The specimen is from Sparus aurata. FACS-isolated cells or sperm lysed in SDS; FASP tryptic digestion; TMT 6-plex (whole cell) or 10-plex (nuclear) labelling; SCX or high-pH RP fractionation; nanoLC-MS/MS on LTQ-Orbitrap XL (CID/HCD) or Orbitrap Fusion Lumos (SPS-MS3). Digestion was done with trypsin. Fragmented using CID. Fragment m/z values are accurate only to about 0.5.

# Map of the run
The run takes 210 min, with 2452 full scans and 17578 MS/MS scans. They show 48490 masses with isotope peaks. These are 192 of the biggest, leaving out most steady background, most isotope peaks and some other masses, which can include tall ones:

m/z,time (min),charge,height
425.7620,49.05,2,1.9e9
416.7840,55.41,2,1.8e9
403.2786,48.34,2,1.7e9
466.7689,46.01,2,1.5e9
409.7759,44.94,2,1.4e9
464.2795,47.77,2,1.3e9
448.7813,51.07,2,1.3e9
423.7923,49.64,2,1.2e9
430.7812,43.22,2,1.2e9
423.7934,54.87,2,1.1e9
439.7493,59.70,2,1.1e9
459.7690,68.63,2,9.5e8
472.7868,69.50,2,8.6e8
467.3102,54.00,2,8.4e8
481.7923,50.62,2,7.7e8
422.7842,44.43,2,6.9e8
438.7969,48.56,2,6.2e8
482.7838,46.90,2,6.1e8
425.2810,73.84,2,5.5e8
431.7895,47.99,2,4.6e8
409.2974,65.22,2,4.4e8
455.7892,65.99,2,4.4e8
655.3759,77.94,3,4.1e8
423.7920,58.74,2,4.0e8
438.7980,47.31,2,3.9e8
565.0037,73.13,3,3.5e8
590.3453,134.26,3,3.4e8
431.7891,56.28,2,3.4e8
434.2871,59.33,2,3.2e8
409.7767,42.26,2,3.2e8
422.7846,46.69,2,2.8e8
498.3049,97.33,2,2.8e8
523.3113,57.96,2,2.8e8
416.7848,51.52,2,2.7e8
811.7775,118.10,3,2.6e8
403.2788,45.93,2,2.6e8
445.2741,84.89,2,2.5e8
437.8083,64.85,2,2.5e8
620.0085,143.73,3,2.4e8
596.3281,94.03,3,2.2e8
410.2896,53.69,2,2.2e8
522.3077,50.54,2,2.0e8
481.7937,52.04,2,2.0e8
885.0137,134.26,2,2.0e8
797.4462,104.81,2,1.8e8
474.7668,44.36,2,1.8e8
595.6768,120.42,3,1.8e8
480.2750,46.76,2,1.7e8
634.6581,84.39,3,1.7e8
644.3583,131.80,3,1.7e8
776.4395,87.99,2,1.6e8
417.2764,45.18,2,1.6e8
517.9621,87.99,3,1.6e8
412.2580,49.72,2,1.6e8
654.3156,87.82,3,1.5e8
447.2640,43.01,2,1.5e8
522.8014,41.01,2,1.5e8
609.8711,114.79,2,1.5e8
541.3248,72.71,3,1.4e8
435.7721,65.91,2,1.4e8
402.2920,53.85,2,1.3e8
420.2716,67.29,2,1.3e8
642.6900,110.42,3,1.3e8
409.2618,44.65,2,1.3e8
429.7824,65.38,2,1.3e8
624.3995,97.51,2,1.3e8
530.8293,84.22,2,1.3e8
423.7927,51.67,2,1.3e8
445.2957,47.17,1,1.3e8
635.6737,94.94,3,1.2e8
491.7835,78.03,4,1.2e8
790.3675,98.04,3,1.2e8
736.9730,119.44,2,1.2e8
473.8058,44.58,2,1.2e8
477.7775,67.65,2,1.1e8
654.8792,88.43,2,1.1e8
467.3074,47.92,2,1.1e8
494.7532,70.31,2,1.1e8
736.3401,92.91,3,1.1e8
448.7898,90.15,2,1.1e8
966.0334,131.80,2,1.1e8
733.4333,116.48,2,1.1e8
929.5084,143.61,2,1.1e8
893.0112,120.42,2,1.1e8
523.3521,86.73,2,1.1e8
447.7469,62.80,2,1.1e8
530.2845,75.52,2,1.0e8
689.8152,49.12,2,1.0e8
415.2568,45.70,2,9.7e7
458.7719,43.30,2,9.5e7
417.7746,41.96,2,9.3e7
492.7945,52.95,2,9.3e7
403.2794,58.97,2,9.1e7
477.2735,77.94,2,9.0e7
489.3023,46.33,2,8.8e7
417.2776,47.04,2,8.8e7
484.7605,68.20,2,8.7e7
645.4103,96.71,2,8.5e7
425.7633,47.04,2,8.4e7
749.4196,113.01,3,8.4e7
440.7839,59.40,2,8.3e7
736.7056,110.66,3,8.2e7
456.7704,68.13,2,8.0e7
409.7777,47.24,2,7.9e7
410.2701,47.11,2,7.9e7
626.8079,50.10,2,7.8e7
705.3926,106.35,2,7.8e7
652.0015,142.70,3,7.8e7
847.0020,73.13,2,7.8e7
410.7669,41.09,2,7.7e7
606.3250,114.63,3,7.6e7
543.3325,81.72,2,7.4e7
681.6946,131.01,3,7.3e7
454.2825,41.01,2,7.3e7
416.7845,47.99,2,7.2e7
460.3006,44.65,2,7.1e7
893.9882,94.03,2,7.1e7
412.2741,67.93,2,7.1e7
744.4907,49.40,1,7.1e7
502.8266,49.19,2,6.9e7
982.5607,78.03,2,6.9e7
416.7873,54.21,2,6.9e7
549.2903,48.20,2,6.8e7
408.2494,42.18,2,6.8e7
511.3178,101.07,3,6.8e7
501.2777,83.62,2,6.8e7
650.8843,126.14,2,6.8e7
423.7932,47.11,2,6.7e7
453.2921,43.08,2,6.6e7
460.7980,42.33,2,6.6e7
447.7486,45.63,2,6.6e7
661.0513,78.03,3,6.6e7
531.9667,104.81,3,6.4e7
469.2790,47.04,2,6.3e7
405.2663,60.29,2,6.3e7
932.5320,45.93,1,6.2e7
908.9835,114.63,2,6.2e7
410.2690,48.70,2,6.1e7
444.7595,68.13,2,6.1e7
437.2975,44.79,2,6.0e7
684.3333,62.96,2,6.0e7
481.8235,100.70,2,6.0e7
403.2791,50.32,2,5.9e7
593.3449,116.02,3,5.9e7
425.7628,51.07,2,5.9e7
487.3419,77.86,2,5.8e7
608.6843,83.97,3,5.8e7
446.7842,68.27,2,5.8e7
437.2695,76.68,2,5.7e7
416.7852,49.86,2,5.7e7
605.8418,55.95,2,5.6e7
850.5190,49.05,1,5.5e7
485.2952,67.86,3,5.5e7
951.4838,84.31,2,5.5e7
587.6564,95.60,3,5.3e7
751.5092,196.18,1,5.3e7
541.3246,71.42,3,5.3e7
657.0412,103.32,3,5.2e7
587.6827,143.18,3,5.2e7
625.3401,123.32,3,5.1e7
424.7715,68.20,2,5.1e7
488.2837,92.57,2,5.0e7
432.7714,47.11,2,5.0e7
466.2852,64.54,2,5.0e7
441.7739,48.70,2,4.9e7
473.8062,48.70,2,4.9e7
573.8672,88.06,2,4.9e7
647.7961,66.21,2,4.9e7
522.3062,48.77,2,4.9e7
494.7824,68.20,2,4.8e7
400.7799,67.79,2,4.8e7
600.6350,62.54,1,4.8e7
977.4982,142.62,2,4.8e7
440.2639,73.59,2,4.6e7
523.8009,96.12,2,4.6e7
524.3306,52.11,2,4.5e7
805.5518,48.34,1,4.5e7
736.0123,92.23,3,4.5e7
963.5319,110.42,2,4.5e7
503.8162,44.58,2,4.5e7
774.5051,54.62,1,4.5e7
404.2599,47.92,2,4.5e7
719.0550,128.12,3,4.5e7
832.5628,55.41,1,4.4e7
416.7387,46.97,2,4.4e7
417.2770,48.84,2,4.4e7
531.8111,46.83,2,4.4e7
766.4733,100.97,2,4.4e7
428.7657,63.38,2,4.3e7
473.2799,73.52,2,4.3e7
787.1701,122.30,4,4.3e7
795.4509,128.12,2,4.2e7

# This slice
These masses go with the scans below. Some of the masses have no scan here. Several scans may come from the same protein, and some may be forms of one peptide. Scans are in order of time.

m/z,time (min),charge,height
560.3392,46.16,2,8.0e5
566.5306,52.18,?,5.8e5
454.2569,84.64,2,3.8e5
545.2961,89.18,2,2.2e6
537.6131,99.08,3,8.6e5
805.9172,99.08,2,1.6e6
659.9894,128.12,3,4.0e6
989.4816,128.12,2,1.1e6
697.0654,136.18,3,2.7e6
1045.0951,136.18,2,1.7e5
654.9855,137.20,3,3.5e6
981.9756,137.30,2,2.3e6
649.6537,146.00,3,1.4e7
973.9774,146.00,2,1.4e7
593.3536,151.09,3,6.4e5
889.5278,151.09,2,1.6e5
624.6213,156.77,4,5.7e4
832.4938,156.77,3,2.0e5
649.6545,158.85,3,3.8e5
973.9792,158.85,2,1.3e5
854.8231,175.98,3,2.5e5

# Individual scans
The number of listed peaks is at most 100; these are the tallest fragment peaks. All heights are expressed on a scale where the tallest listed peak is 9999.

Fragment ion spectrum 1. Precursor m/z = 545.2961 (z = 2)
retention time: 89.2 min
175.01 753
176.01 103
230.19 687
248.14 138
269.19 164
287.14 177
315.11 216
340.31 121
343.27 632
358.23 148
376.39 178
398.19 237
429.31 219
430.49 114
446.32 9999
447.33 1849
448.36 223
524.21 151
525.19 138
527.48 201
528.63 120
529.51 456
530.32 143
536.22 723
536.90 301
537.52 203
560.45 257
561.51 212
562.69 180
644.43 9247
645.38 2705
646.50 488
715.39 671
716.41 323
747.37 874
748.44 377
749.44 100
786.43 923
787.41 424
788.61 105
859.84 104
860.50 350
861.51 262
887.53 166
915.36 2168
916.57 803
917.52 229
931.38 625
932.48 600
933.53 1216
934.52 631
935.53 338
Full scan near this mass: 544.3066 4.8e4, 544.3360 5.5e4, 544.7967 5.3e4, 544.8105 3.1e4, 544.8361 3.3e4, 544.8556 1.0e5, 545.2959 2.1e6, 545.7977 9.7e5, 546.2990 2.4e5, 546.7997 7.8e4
Suggested sequence: (tmt)-LWDAAER (high)
Matched peaks:
ion	m/z
y4	446.32
b3	644.43
b3 iso1	645.38
b6	915.36
y4 iso1	447.33
b5	786.43
y6	747.37
y1	175.01
b4	715.39
b1	343.27
b2	529.51
b5 iso1	787.41
y6 iso1	748.44
b4 iso1	716.41
y4-NH3	429.31
b2 iso1	530.32

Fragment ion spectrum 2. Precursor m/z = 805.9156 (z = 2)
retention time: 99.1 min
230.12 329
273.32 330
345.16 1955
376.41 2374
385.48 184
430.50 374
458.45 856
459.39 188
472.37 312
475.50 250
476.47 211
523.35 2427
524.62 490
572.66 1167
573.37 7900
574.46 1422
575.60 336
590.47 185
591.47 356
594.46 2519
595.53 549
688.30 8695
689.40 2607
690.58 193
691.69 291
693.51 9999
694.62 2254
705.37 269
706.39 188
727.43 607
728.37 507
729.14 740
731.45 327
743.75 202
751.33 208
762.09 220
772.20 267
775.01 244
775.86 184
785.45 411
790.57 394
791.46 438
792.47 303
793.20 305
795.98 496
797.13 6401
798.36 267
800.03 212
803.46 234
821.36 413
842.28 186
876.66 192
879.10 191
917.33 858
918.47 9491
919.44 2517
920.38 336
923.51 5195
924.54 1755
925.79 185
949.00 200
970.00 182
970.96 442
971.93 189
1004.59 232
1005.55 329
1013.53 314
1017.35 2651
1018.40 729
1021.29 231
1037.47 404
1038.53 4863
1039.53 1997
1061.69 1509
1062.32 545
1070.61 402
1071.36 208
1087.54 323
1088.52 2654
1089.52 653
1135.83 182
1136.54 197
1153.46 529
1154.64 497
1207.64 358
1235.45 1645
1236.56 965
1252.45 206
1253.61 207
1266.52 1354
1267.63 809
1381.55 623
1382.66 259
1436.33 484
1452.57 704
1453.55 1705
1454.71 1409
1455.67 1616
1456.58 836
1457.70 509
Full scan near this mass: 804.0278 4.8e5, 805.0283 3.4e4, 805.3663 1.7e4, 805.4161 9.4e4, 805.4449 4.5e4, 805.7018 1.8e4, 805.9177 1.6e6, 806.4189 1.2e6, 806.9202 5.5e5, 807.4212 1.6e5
Suggested sequence: (tmt)-DLDDDDVAFK(tmt) (very high)
Matched peaks:
ion	m/z
y4	693.51
b6	918.47
b4	688.30
b3	573.37
p-H2O²⁺	797.13
y6	923.51
y7	1038.53
b8	1088.52
b7	1017.35
b4 iso1	689.40
y3	594.46
b6 iso1	919.44
y2	523.35
y1	376.41
y4 iso1	694.62
y7 iso1	1039.53
b1	345.16
y6 iso1	924.54
b9	1235.45
b3 iso1	574.46
y9	1266.52
b9 iso1	1236.56
b2	458.45
y9 iso1	1267.63
b7 iso1	1018.40
b8 iso1	1089.52
y3 iso1	595.53
y8	1153.46
y5-NH3	791.46
b5-H2O	785.45
b8-H2O	1070.61
y5-H2O	790.57
b5	803.46
b2 iso1	459.39

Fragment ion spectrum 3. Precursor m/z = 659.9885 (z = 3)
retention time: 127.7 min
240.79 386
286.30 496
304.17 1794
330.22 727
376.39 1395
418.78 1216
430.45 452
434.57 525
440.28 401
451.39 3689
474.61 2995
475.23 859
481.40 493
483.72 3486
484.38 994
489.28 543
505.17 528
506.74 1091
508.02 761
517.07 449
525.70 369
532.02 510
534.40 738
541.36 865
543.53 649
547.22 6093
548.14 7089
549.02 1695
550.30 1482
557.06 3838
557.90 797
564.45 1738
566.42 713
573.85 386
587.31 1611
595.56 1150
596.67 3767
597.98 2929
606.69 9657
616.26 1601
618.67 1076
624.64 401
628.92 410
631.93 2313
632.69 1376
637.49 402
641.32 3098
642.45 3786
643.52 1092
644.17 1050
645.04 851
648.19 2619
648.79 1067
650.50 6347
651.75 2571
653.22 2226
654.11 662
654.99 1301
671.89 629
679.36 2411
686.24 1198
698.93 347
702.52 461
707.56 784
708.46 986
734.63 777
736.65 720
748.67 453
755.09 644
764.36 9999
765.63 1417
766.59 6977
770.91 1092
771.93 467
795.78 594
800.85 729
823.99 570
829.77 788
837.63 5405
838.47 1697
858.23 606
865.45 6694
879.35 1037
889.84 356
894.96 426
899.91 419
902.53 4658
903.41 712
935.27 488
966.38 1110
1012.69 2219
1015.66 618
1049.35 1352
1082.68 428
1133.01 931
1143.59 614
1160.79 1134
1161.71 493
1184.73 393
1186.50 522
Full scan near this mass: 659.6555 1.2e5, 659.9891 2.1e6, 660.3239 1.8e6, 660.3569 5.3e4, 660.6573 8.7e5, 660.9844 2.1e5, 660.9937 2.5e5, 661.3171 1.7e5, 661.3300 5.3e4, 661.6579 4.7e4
Suggested sequence: (tmt)-AM(ox)GIM(ox)NSFVSDIFER (very high)
Matched peaks:
ion	m/z
b12²⁺	764.36
y6	766.59
y7	865.45
b10²⁺	650.50
b14²⁺	902.53
y3	451.39
b7²⁺	483.72
b9-H2O²⁺	597.98
y5	679.36
y8	1012.69
y2	304.17
y4	564.45
y9²⁺	550.30
b5	765.63
y8²⁺	506.74
y2-H2O	286.30
b2-H2O	430.45

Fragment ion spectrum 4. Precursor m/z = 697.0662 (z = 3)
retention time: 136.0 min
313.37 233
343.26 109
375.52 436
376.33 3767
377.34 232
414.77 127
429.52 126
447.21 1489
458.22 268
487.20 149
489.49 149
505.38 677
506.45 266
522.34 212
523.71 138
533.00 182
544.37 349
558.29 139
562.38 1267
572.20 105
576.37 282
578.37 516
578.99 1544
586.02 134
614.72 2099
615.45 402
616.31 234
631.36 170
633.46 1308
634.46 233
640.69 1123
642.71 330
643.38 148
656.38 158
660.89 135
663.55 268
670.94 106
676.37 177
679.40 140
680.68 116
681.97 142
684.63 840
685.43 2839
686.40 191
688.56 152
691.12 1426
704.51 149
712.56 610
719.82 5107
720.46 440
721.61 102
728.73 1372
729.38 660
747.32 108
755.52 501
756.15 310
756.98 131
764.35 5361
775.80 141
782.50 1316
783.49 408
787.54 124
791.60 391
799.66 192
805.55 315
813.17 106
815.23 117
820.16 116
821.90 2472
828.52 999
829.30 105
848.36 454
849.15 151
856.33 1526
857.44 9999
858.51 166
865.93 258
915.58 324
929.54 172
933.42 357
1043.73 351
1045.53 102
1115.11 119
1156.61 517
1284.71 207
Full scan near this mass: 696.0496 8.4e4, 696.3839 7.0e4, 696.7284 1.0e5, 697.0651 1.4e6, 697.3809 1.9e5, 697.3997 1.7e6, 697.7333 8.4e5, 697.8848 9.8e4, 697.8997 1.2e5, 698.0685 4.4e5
Suggested sequence: (tmt)-DLSALVTNIQTAADAK(tmt) (very high)
Matched peaks:
ion	m/z
b15²⁺	857.44
b13²⁺	764.35
b12-H2O²⁺	719.82
y1	376.33
b14²⁺	821.90
b9²⁺	578.99
y2	447.21
p-H2O³⁺	691.12
y12-H2O²⁺ or b12²⁺	728.73
y4	633.46
y3	562.38
b6	828.52
b11-H2O²⁺	684.63
b5	729.38
b9	1156.61
b13-H2O²⁺	755.52
y4-H2O	615.45
y7	933.42
b8	1043.73
y3-H2O	544.37
y7-H2O	915.58
y6	805.55
b2	458.22
y4 iso1	634.46
y1 iso1	377.34
b8²⁺	522.34
b10	1284.71

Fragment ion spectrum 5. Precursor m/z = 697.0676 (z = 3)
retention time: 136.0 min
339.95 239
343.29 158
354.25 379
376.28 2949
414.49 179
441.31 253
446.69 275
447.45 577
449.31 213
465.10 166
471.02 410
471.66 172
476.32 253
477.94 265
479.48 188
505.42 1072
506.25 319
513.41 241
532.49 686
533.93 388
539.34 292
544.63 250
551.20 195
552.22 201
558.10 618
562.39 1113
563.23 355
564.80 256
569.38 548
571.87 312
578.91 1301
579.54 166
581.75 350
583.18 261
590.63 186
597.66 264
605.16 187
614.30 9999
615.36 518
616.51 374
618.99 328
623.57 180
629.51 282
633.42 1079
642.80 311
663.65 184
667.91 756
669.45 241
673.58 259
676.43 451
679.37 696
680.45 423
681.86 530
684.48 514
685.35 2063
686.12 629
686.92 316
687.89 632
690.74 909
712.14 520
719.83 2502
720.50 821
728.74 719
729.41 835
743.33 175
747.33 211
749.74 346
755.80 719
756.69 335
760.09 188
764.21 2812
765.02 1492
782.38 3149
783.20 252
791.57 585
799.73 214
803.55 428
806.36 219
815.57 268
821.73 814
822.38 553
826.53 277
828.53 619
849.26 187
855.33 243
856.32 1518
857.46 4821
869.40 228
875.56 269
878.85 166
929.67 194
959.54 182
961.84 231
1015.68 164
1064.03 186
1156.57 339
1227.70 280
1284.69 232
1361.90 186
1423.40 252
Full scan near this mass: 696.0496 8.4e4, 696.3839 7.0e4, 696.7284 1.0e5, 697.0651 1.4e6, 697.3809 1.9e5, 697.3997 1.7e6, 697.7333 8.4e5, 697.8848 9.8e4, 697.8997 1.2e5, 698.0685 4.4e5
The same precursor as scan 4 and at about the same time. Shared peaks include that scan's b9²⁺, b10, b14²⁺, b15²⁺, y1, y2, y3 and y4.
Suggested sequence: (tmt)-DLSALVTNIQTAADAK(tmt) (very high)
Matched peaks:
ion	m/z
b15²⁺	857.46
y1	376.28
y13-H2O²⁺ or b13²⁺	764.21
b12-H2O²⁺	719.83
b9²⁺	578.91
y3	562.39
y4	633.42
b5	729.41
b14²⁺	821.73
b6	828.53
y2	447.45
y3 iso1	563.23
b10	1284.69

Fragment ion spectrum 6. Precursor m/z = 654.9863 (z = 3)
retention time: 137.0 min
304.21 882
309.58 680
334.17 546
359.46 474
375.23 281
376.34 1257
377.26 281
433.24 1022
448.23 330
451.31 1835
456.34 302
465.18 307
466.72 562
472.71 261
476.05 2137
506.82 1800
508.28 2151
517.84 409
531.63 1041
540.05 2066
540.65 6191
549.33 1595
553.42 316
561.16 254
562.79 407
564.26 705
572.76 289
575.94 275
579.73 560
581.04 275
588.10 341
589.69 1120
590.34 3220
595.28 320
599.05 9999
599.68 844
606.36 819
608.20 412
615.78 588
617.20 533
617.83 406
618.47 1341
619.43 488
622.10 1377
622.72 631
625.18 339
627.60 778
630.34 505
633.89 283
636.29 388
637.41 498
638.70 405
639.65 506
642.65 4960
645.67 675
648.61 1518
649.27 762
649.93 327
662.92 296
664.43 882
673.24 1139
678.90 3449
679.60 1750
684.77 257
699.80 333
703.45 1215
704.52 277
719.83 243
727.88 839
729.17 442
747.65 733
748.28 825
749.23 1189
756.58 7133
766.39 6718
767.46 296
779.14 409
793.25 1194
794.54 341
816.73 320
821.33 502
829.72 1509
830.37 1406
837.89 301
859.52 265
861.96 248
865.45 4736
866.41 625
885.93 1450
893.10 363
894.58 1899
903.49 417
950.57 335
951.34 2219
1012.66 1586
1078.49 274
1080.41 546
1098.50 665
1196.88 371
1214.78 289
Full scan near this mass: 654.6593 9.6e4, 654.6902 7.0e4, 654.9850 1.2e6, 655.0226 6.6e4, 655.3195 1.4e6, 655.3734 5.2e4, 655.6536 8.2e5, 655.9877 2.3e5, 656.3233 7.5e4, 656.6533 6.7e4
Against scan 3, the neutral mass is about 15.01 Da lighter. The peaks in common include that scan's y2, y3, y4, y5, y6, y7, y8 and y8²⁺. Shifted by that mass, divided by the ion's charge: scan 3's b10²⁺ to 642.65, b12²⁺ to 756.58.
Suggested sequence: (tmt)-AM(ox)GIMN(deam)SFVSDIFER (high)
Matched peaks:
ion	m/z
b12²⁺	756.58
y6	766.39
b8-H2O²⁺	540.65
b10²⁺	642.65
y7	865.45
b9-H2O²⁺ or a4	590.34
b7	951.34
y3	451.31
y8²⁺	506.82
y5	679.60
y8	1012.66
b14-H2O²⁺	885.93
b13²⁺	830.37
b4	618.47
y11²⁺	673.24
y7²⁺ or y3-H2O	433.24
y2	304.21
y11-H2O²⁺	664.43
b9²⁺	599.68
y4	564.26
b8	1098.50
y7 iso1	866.41
b4 iso1	619.43
b2	448.23
y6 iso1	767.46

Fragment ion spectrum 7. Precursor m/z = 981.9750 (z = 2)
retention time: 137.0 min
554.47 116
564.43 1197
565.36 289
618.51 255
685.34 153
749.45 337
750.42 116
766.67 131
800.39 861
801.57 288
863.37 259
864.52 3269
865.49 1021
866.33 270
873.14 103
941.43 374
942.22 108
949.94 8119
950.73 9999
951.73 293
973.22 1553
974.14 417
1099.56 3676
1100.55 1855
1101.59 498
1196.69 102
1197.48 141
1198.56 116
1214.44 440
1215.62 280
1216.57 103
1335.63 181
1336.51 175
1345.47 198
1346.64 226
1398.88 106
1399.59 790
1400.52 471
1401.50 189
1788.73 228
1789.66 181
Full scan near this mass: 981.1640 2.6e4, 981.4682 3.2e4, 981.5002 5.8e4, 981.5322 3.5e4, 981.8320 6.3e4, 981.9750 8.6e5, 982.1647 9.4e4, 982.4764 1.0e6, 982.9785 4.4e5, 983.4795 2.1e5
Suggested sequence: (tmt)-AM(ox)GIMN(deam)SFVSDIFER (high)
Matched peaks:
ion	m/z
y9	1099.56
b6	864.52
y9 iso1	1100.55
p-H2O²⁺	973.22
y4	564.43
b11	1399.59
b11 iso1	1400.52
y10	1214.44
y4 iso1	565.36
y10 iso1	1215.62
b4	618.51
b14	1788.73
b14 iso1	1789.66

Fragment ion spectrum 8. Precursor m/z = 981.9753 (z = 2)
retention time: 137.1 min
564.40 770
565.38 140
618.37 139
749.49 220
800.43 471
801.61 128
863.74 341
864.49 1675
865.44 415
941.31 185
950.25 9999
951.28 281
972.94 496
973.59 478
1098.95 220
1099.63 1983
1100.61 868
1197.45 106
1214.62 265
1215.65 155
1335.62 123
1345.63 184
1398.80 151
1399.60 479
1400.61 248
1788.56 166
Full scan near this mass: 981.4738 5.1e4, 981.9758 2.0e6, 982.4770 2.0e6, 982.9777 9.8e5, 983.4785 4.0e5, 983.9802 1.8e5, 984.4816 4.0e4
Same precursor as scan 7 and at about the same time. The peaks in common include scan 7's b4, b6, b11, y4, y9 and y10.
Suggested sequence: (tmt)-AM(ox)GIMN(deam)SFVSDIFER (very high)
Matched peaks:
ion	m/z
y9	1099.63
b6	864.49
y9 iso1	1100.61
y4	564.40
p-H2O²⁺	972.94
b11	1399.60
y10	1214.62
b11 iso1	1400.61
y11	1345.63
y10 iso1	1215.65
y4 iso1	565.38
b4	618.37

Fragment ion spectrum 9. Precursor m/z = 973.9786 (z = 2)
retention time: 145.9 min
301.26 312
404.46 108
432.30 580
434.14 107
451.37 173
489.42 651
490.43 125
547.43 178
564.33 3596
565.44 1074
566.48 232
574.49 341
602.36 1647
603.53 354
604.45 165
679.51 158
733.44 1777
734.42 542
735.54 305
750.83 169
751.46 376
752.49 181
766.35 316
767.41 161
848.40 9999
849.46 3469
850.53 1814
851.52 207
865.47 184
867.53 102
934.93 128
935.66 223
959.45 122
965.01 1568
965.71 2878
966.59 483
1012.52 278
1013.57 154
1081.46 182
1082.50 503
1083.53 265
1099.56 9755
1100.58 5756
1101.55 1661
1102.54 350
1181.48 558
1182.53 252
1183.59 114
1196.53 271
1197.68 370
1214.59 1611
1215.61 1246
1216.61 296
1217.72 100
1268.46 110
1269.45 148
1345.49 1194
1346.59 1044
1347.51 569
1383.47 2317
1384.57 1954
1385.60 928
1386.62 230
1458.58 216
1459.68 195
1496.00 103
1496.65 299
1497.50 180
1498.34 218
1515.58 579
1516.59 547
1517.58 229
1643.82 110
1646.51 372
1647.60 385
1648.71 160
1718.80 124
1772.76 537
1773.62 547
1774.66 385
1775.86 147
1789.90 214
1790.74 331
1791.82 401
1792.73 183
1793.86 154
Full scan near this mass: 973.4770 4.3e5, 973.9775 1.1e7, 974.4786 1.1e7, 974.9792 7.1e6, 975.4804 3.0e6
Compared with scan 7, the neutral mass is about 15.99 Da lighter. Recurring here: that scan's y4, y9 and y10. Shifted by that mass: scan 7's b4 to 602.36, b6 to 848.40, b11 to 1383.47, b14 to 1772.76.
Suggested sequence: (tmt)-AMGIMN(deam)SFVSDIFER (very high)
Matched peaks:
ion	m/z
b6	848.40
y9	1099.56
y9 iso1	1100.58
y4	564.33
b6 iso1	849.46
p-NH3²⁺	965.71
b11	1383.47
b11 iso1	1384.57
b5	733.44
b4	602.36
y10	1214.59
p-H2O²⁺	965.01
y10 iso1	1215.61
y11	1345.49
y4 iso1	565.44
y11 iso1	1346.59
b3	489.42
b2	432.30
y13	1515.58
b9	1181.48
y13 iso1	1516.59
b14 iso1	1773.62
b5 iso1	734.42
b14	1772.76
y10-NH3	1197.68
b4 iso1	603.53
a4	574.49
y6	766.35
b1	301.26
b12	1496.65
y8	1012.52
y10-H2O	1196.53
b9 iso1	1182.53
b7	935.66
y12	1458.58
y12 iso1	1459.68
b12 iso1	1497.50
y6 iso1	767.41
y8 iso1	1013.57
b3 iso1	490.43
b13	1643.82

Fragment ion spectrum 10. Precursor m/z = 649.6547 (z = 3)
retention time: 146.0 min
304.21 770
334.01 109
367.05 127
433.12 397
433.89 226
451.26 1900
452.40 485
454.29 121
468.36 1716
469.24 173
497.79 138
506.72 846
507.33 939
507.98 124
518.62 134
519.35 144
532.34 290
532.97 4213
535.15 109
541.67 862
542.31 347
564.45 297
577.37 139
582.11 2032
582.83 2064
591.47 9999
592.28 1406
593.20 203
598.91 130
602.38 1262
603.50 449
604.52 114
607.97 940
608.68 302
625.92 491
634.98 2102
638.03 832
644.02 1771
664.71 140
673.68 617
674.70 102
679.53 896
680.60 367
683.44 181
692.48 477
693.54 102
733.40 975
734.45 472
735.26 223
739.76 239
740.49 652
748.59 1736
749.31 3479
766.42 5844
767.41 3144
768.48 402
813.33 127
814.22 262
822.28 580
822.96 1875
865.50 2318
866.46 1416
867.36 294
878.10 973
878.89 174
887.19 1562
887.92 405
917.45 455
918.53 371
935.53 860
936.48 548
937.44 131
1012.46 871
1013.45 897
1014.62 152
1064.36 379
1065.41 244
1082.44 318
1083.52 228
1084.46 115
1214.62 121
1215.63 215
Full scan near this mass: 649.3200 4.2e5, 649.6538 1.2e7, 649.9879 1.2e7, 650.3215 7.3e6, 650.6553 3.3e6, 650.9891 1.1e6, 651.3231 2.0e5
Same neutral mass as scan 9, at another charge and at about the same time. Shared peaks include scan 9's b4, b5, b7, y4, y6, y8 and y10.
Suggested sequence: (tmt)-AMGIMN(deam)SFVSDIFER (high)
Matched peaks:
ion	m/z
b9²⁺	591.47
y6	766.42
b8-H2O²⁺	532.97
y6 iso1	767.41
y7	865.50
b10²⁺	634.98
y3	451.26
p-H2O³⁺	644.02
b7²⁺	468.36
b14²⁺	887.19
y7 iso1	866.46
b4	602.38
b5	733.40
b14-H2O²⁺	878.10
y10²⁺	607.97
y5	679.53
y8	1012.46
b7	935.53
y8²⁺	506.72
y2	304.21
b7 iso1	936.48
b10-H2O²⁺	625.92
y3 iso1	452.40
b11²⁺	692.48
b5 iso1	734.45
b7-H2O	917.45
b4 iso1	603.50
y5 iso1	680.60
y4	564.45
y10	1214.62

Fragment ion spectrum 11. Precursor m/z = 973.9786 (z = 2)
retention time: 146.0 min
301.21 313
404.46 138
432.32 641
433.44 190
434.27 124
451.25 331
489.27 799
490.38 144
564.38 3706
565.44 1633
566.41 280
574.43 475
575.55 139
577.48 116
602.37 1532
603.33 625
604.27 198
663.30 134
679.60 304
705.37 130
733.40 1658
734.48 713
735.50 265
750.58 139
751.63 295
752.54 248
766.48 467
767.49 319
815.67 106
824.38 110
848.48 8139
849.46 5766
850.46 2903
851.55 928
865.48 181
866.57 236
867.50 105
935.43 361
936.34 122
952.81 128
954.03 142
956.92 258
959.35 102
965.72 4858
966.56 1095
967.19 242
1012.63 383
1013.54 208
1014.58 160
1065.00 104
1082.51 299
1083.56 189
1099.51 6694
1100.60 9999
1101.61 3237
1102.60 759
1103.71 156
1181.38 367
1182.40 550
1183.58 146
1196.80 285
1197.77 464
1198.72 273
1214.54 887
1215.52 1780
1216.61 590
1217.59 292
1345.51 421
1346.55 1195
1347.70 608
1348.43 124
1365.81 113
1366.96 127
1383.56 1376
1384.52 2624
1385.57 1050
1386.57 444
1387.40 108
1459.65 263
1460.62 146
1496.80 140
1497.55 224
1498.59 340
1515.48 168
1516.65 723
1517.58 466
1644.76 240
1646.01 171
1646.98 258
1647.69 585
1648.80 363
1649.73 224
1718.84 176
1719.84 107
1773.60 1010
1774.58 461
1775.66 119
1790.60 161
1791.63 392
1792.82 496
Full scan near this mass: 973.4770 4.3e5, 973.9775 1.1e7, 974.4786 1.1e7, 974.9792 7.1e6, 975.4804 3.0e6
Same precursor as scan 9 and at about the same time. The peaks in common include scan 9's b7, b11, y4, y6, y8, y9, y10 and y11.
Suggested sequence: (tmt)-AMGIMN(deam)SFVSDIFER (very high)
Matched peaks:
ion	m/z
b6	848.48
y9	1099.51
y4	564.38
b5	733.40
y4 iso1	565.44
b4	602.37
b11	1383.56
y10	1214.54
b3	489.27
b5 iso1	734.48
b2	432.32
b4 iso1	603.33
a4	574.43
y6	766.48
y11	1345.51
y8	1012.63
b7	935.43
y3	451.25
b1	301.21
y8 iso1	1013.54
b2 iso1	433.44
b3 iso1	490.38
b7 iso1	936.34

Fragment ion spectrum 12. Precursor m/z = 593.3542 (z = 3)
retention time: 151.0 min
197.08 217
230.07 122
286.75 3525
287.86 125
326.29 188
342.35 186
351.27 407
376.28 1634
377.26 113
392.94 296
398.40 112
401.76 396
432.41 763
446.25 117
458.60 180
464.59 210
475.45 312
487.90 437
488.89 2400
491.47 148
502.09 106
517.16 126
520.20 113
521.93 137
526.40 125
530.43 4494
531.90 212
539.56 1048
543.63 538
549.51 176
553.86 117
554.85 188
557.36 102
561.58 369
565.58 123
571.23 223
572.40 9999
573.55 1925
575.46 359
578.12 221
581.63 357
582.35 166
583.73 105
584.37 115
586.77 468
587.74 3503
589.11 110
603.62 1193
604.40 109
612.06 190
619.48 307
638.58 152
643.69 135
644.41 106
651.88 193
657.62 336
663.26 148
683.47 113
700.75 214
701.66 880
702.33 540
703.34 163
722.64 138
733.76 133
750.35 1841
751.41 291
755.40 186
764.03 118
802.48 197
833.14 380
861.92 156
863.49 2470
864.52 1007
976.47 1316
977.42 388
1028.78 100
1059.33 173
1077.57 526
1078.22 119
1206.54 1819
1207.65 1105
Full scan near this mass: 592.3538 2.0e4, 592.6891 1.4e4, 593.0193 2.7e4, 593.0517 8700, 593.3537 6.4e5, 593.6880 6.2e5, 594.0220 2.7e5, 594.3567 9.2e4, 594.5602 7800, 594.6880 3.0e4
Suggested sequence: (tmt)-LFEMLLTEPVK(tmt) (very high)
Matched peaks:
ion	m/z
y3	572.40
b7-H2O²⁺	530.43
y3²⁺	286.75
p-H2O³⁺	587.74
b5	863.49
b6²⁺	488.89
y3 iso1	573.55
b4	750.35
b8	1206.54
y1	376.28
b6	976.47
b8²⁺	603.62
b8 iso1	1207.65
b7²⁺	539.56
b5 iso1	864.52
b5²⁺	432.41
b10²⁺	702.33
b7	1077.57
y4²⁺	351.27
y5²⁺	401.76
b6 iso1	977.42
y2	475.45
b3	619.48
b4 iso1	751.41
y1 iso1	377.26

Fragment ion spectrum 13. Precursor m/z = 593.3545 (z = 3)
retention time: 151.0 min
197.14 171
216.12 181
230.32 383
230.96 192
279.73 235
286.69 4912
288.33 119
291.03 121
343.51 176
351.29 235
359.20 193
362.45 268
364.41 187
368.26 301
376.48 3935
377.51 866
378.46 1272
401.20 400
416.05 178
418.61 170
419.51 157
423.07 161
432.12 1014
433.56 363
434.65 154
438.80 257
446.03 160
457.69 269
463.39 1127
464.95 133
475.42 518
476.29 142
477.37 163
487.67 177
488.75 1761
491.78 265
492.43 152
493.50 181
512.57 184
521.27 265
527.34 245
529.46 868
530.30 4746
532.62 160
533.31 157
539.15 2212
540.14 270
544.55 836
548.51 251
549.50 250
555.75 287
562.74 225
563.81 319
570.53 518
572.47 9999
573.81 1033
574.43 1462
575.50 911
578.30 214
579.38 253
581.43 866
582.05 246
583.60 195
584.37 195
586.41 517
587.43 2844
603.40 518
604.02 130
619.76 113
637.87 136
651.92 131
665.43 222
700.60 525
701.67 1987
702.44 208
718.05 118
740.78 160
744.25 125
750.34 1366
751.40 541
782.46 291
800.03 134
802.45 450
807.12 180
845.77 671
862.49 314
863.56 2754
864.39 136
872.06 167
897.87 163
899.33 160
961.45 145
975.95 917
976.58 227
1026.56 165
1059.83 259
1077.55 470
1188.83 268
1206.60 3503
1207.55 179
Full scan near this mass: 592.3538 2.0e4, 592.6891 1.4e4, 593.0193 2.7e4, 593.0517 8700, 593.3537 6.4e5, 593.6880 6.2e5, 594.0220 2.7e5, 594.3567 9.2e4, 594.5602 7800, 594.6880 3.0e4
The same precursor as scan 12 and at about the same time. Shared peaks include scan 12's b7, b7²⁺, b8, y1, y2, y3, y3²⁺ and y4²⁺.
Suggested sequence: (tmt)-LFEMLLTEPVK(tmt) (very high)
Matched peaks:
ion	m/z
y3	572.47
y3²⁺	286.69
b7-H2O²⁺	530.30
y1	376.48
b8	1206.60
p-H2O³⁺	587.43
b5	863.56
b7²⁺	539.15
y4	701.67
b6²⁺	488.75
b4	750.34
b5²⁺	432.12
y1 iso1	377.51
b4 iso1	751.40
y2	475.42
b7	1077.55
y5	802.45
y4²⁺	351.29
b6	976.58
b8 iso1	1207.55
y2 iso1	476.29
b5 iso1	864.39

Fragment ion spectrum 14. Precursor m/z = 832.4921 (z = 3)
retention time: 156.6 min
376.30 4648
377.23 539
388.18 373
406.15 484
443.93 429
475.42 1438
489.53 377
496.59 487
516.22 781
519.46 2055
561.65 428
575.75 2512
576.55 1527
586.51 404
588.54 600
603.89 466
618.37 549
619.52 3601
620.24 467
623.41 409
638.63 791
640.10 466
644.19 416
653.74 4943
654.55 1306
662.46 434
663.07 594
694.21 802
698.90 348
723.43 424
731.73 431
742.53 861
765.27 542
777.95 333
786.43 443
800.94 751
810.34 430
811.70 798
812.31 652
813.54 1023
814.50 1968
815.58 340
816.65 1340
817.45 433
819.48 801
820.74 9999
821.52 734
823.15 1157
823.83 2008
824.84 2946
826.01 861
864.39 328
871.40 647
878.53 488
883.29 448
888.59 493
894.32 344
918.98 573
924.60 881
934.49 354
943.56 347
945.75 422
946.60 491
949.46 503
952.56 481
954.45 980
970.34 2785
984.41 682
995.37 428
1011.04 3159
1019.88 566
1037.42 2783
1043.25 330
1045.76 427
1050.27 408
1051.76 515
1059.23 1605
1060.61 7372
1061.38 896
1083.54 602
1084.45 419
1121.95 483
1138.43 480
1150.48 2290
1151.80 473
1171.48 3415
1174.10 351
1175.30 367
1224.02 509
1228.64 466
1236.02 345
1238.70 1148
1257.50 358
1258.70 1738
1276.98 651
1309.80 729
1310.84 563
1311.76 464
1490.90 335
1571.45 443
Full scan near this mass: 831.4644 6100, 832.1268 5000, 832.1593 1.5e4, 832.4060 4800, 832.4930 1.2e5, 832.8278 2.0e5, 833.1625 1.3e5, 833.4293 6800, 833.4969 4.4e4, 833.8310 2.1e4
Suggested sequence: (tmt)-NPATVVLLLSSPEEDILVK(tmt) (very high)
Matched peaks:
ion	m/z
b18²⁺	1060.61
b11-H2O²⁺	653.74
y1	376.30
b10²⁺	619.52
y8	1171.48
b17²⁺	1011.04
b8	1037.42
b9²⁺	575.75
b8²⁺	519.46
y9	1258.70
y2	475.42
y5	816.65
b16²⁺	954.45
b7	924.60
y3	588.54
y1 iso1	377.23
y12²⁺	786.43

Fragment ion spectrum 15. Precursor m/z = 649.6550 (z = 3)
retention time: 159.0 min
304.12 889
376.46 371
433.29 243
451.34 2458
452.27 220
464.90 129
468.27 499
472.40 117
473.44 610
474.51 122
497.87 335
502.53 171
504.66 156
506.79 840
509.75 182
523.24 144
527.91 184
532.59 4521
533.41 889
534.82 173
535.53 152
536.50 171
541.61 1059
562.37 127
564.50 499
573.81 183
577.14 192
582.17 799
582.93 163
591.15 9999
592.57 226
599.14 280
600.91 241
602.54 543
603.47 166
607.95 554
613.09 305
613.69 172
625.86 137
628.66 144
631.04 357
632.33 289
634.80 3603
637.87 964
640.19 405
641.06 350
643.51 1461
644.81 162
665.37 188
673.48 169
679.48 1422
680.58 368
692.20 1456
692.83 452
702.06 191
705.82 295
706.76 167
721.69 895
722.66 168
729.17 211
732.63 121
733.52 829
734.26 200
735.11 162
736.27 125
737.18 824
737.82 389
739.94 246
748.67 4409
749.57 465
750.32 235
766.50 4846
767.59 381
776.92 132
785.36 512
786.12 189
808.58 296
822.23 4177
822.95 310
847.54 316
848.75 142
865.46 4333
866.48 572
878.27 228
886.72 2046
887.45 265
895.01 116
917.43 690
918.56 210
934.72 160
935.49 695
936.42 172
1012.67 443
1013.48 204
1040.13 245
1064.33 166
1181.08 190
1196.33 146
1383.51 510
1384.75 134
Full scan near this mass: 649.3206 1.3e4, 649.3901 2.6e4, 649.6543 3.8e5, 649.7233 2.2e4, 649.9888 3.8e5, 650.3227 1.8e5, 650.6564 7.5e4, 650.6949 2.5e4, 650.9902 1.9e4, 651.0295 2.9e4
Same neutral mass as scan 9, at another charge, but 13 min later. Shared peaks include scan 9's b4, b5, b7, y4, y6 and y8.
Suggested sequence: (tmt)-AMGIMN(deam)SFVSDIFER (high)
Matched peaks:
ion	m/z
b9²⁺	591.15
y6	766.50
b12²⁺	748.67
y7	865.46
b13²⁺	822.23
b10²⁺	634.80
y3	451.34
b11²⁺	692.20
y5	679.48
y9-H2O²⁺ or b8²⁺	541.61
y2	304.12
y8²⁺	506.79
b5	733.52
b7	935.49
y7 iso1	866.48
y10²⁺	607.95
b4	602.54
b7²⁺	468.27
y4	564.50
y8	1012.67
y6 iso1	767.59
y5 iso1	680.58
y8-H2O²⁺	497.87
y7-H2O	847.54
b12-H2O²⁺	739.94
y3 iso1	452.27
y8 iso1	1013.48
b7 iso1	936.42
b4 iso1	603.47

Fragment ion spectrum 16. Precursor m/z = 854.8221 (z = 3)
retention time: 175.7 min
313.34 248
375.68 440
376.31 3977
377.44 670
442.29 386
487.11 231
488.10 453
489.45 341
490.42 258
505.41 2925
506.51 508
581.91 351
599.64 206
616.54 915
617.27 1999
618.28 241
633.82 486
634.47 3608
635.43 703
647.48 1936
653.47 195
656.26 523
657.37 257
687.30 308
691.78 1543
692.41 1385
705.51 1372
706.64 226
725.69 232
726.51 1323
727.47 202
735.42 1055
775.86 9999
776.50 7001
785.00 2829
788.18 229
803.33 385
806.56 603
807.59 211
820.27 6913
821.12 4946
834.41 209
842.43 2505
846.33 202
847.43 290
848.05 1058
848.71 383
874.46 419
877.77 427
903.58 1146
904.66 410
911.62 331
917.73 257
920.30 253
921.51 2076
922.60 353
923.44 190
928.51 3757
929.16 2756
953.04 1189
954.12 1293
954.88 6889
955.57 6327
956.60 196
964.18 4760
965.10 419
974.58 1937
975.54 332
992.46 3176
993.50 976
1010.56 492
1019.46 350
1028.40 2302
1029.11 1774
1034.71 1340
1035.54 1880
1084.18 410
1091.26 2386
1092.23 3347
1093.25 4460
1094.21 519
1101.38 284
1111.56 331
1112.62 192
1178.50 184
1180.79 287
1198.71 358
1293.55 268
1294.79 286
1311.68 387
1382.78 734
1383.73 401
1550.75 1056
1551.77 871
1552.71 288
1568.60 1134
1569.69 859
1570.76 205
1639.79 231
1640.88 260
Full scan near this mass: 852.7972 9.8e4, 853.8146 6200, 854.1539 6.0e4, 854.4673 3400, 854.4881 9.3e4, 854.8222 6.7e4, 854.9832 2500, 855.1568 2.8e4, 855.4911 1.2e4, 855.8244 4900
Suggested sequence: no reliable match

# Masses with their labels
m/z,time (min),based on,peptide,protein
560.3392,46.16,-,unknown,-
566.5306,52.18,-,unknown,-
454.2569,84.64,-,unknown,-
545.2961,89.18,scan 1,(tmt)-LWDAAER,drc1
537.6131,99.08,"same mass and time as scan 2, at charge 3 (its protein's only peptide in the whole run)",(tmt)-DLDDDDVAFK(tmt),tma7 (rests on one peptide)
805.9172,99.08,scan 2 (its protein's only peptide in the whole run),(tmt)-DLDDDDVAFK(tmt),tma7 (rests on one peptide)
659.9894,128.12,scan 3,(tmt)-AM(ox)GIM(ox)NSFVSDIFER,Histone H2A (A0A671TSD9)
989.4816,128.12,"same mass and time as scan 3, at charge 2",(tmt)-AM(ox)GIM(ox)NSFVSDIFER,Histone H2A (A0A671TSD9)
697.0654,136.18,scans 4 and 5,(tmt)-DLSALVTNIQTAADAK(tmt),drc1
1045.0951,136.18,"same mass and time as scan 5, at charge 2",(tmt)-DLSALVTNIQTAADAK(tmt),drc1
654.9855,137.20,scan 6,(tmt)-AM(ox)GIMN(deam)SFVSDIFER,Histone H2A (A0A671TSD9)
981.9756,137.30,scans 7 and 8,(tmt)-AM(ox)GIMN(deam)SFVSDIFER,Histone H2A (A0A671TSD9)
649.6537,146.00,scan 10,(tmt)-AMGIMN(deam)SFVSDIFER,Histone H2A (A0A671TSD9)
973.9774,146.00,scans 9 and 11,(tmt)-AMGIMN(deam)SFVSDIFER,Histone H2A (A0A671TSD9)
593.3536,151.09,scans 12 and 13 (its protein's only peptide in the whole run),(tmt)-LFEMLLTEPVK(tmt),DNAH12 (rests on one peptide)
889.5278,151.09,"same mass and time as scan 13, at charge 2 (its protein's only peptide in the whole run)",(tmt)-LFEMLLTEPVK(tmt),DNAH12 (rests on one peptide)
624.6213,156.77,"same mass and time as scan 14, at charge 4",(tmt)-NPATVVLLLSSPEEDILVK(tmt),ARMC3
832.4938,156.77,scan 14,(tmt)-NPATVVLLLSSPEEDILVK(tmt),ARMC3
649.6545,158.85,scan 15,(tmt)-AMGIMN(deam)SFVSDIFER,Histone H2A (A0A671TSD9)
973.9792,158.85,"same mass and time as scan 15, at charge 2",(tmt)-AMGIMN(deam)SFVSDIFER,Histone H2A (A0A671TSD9)
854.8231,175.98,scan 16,unknown,-

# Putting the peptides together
- Scans 1, 4 and 5: 2 peptides of Dynein regulatory complex protein 1 (drc1, A0A671V4D9). These scans cover residues 72-87 and 642-648 of its 689 residues.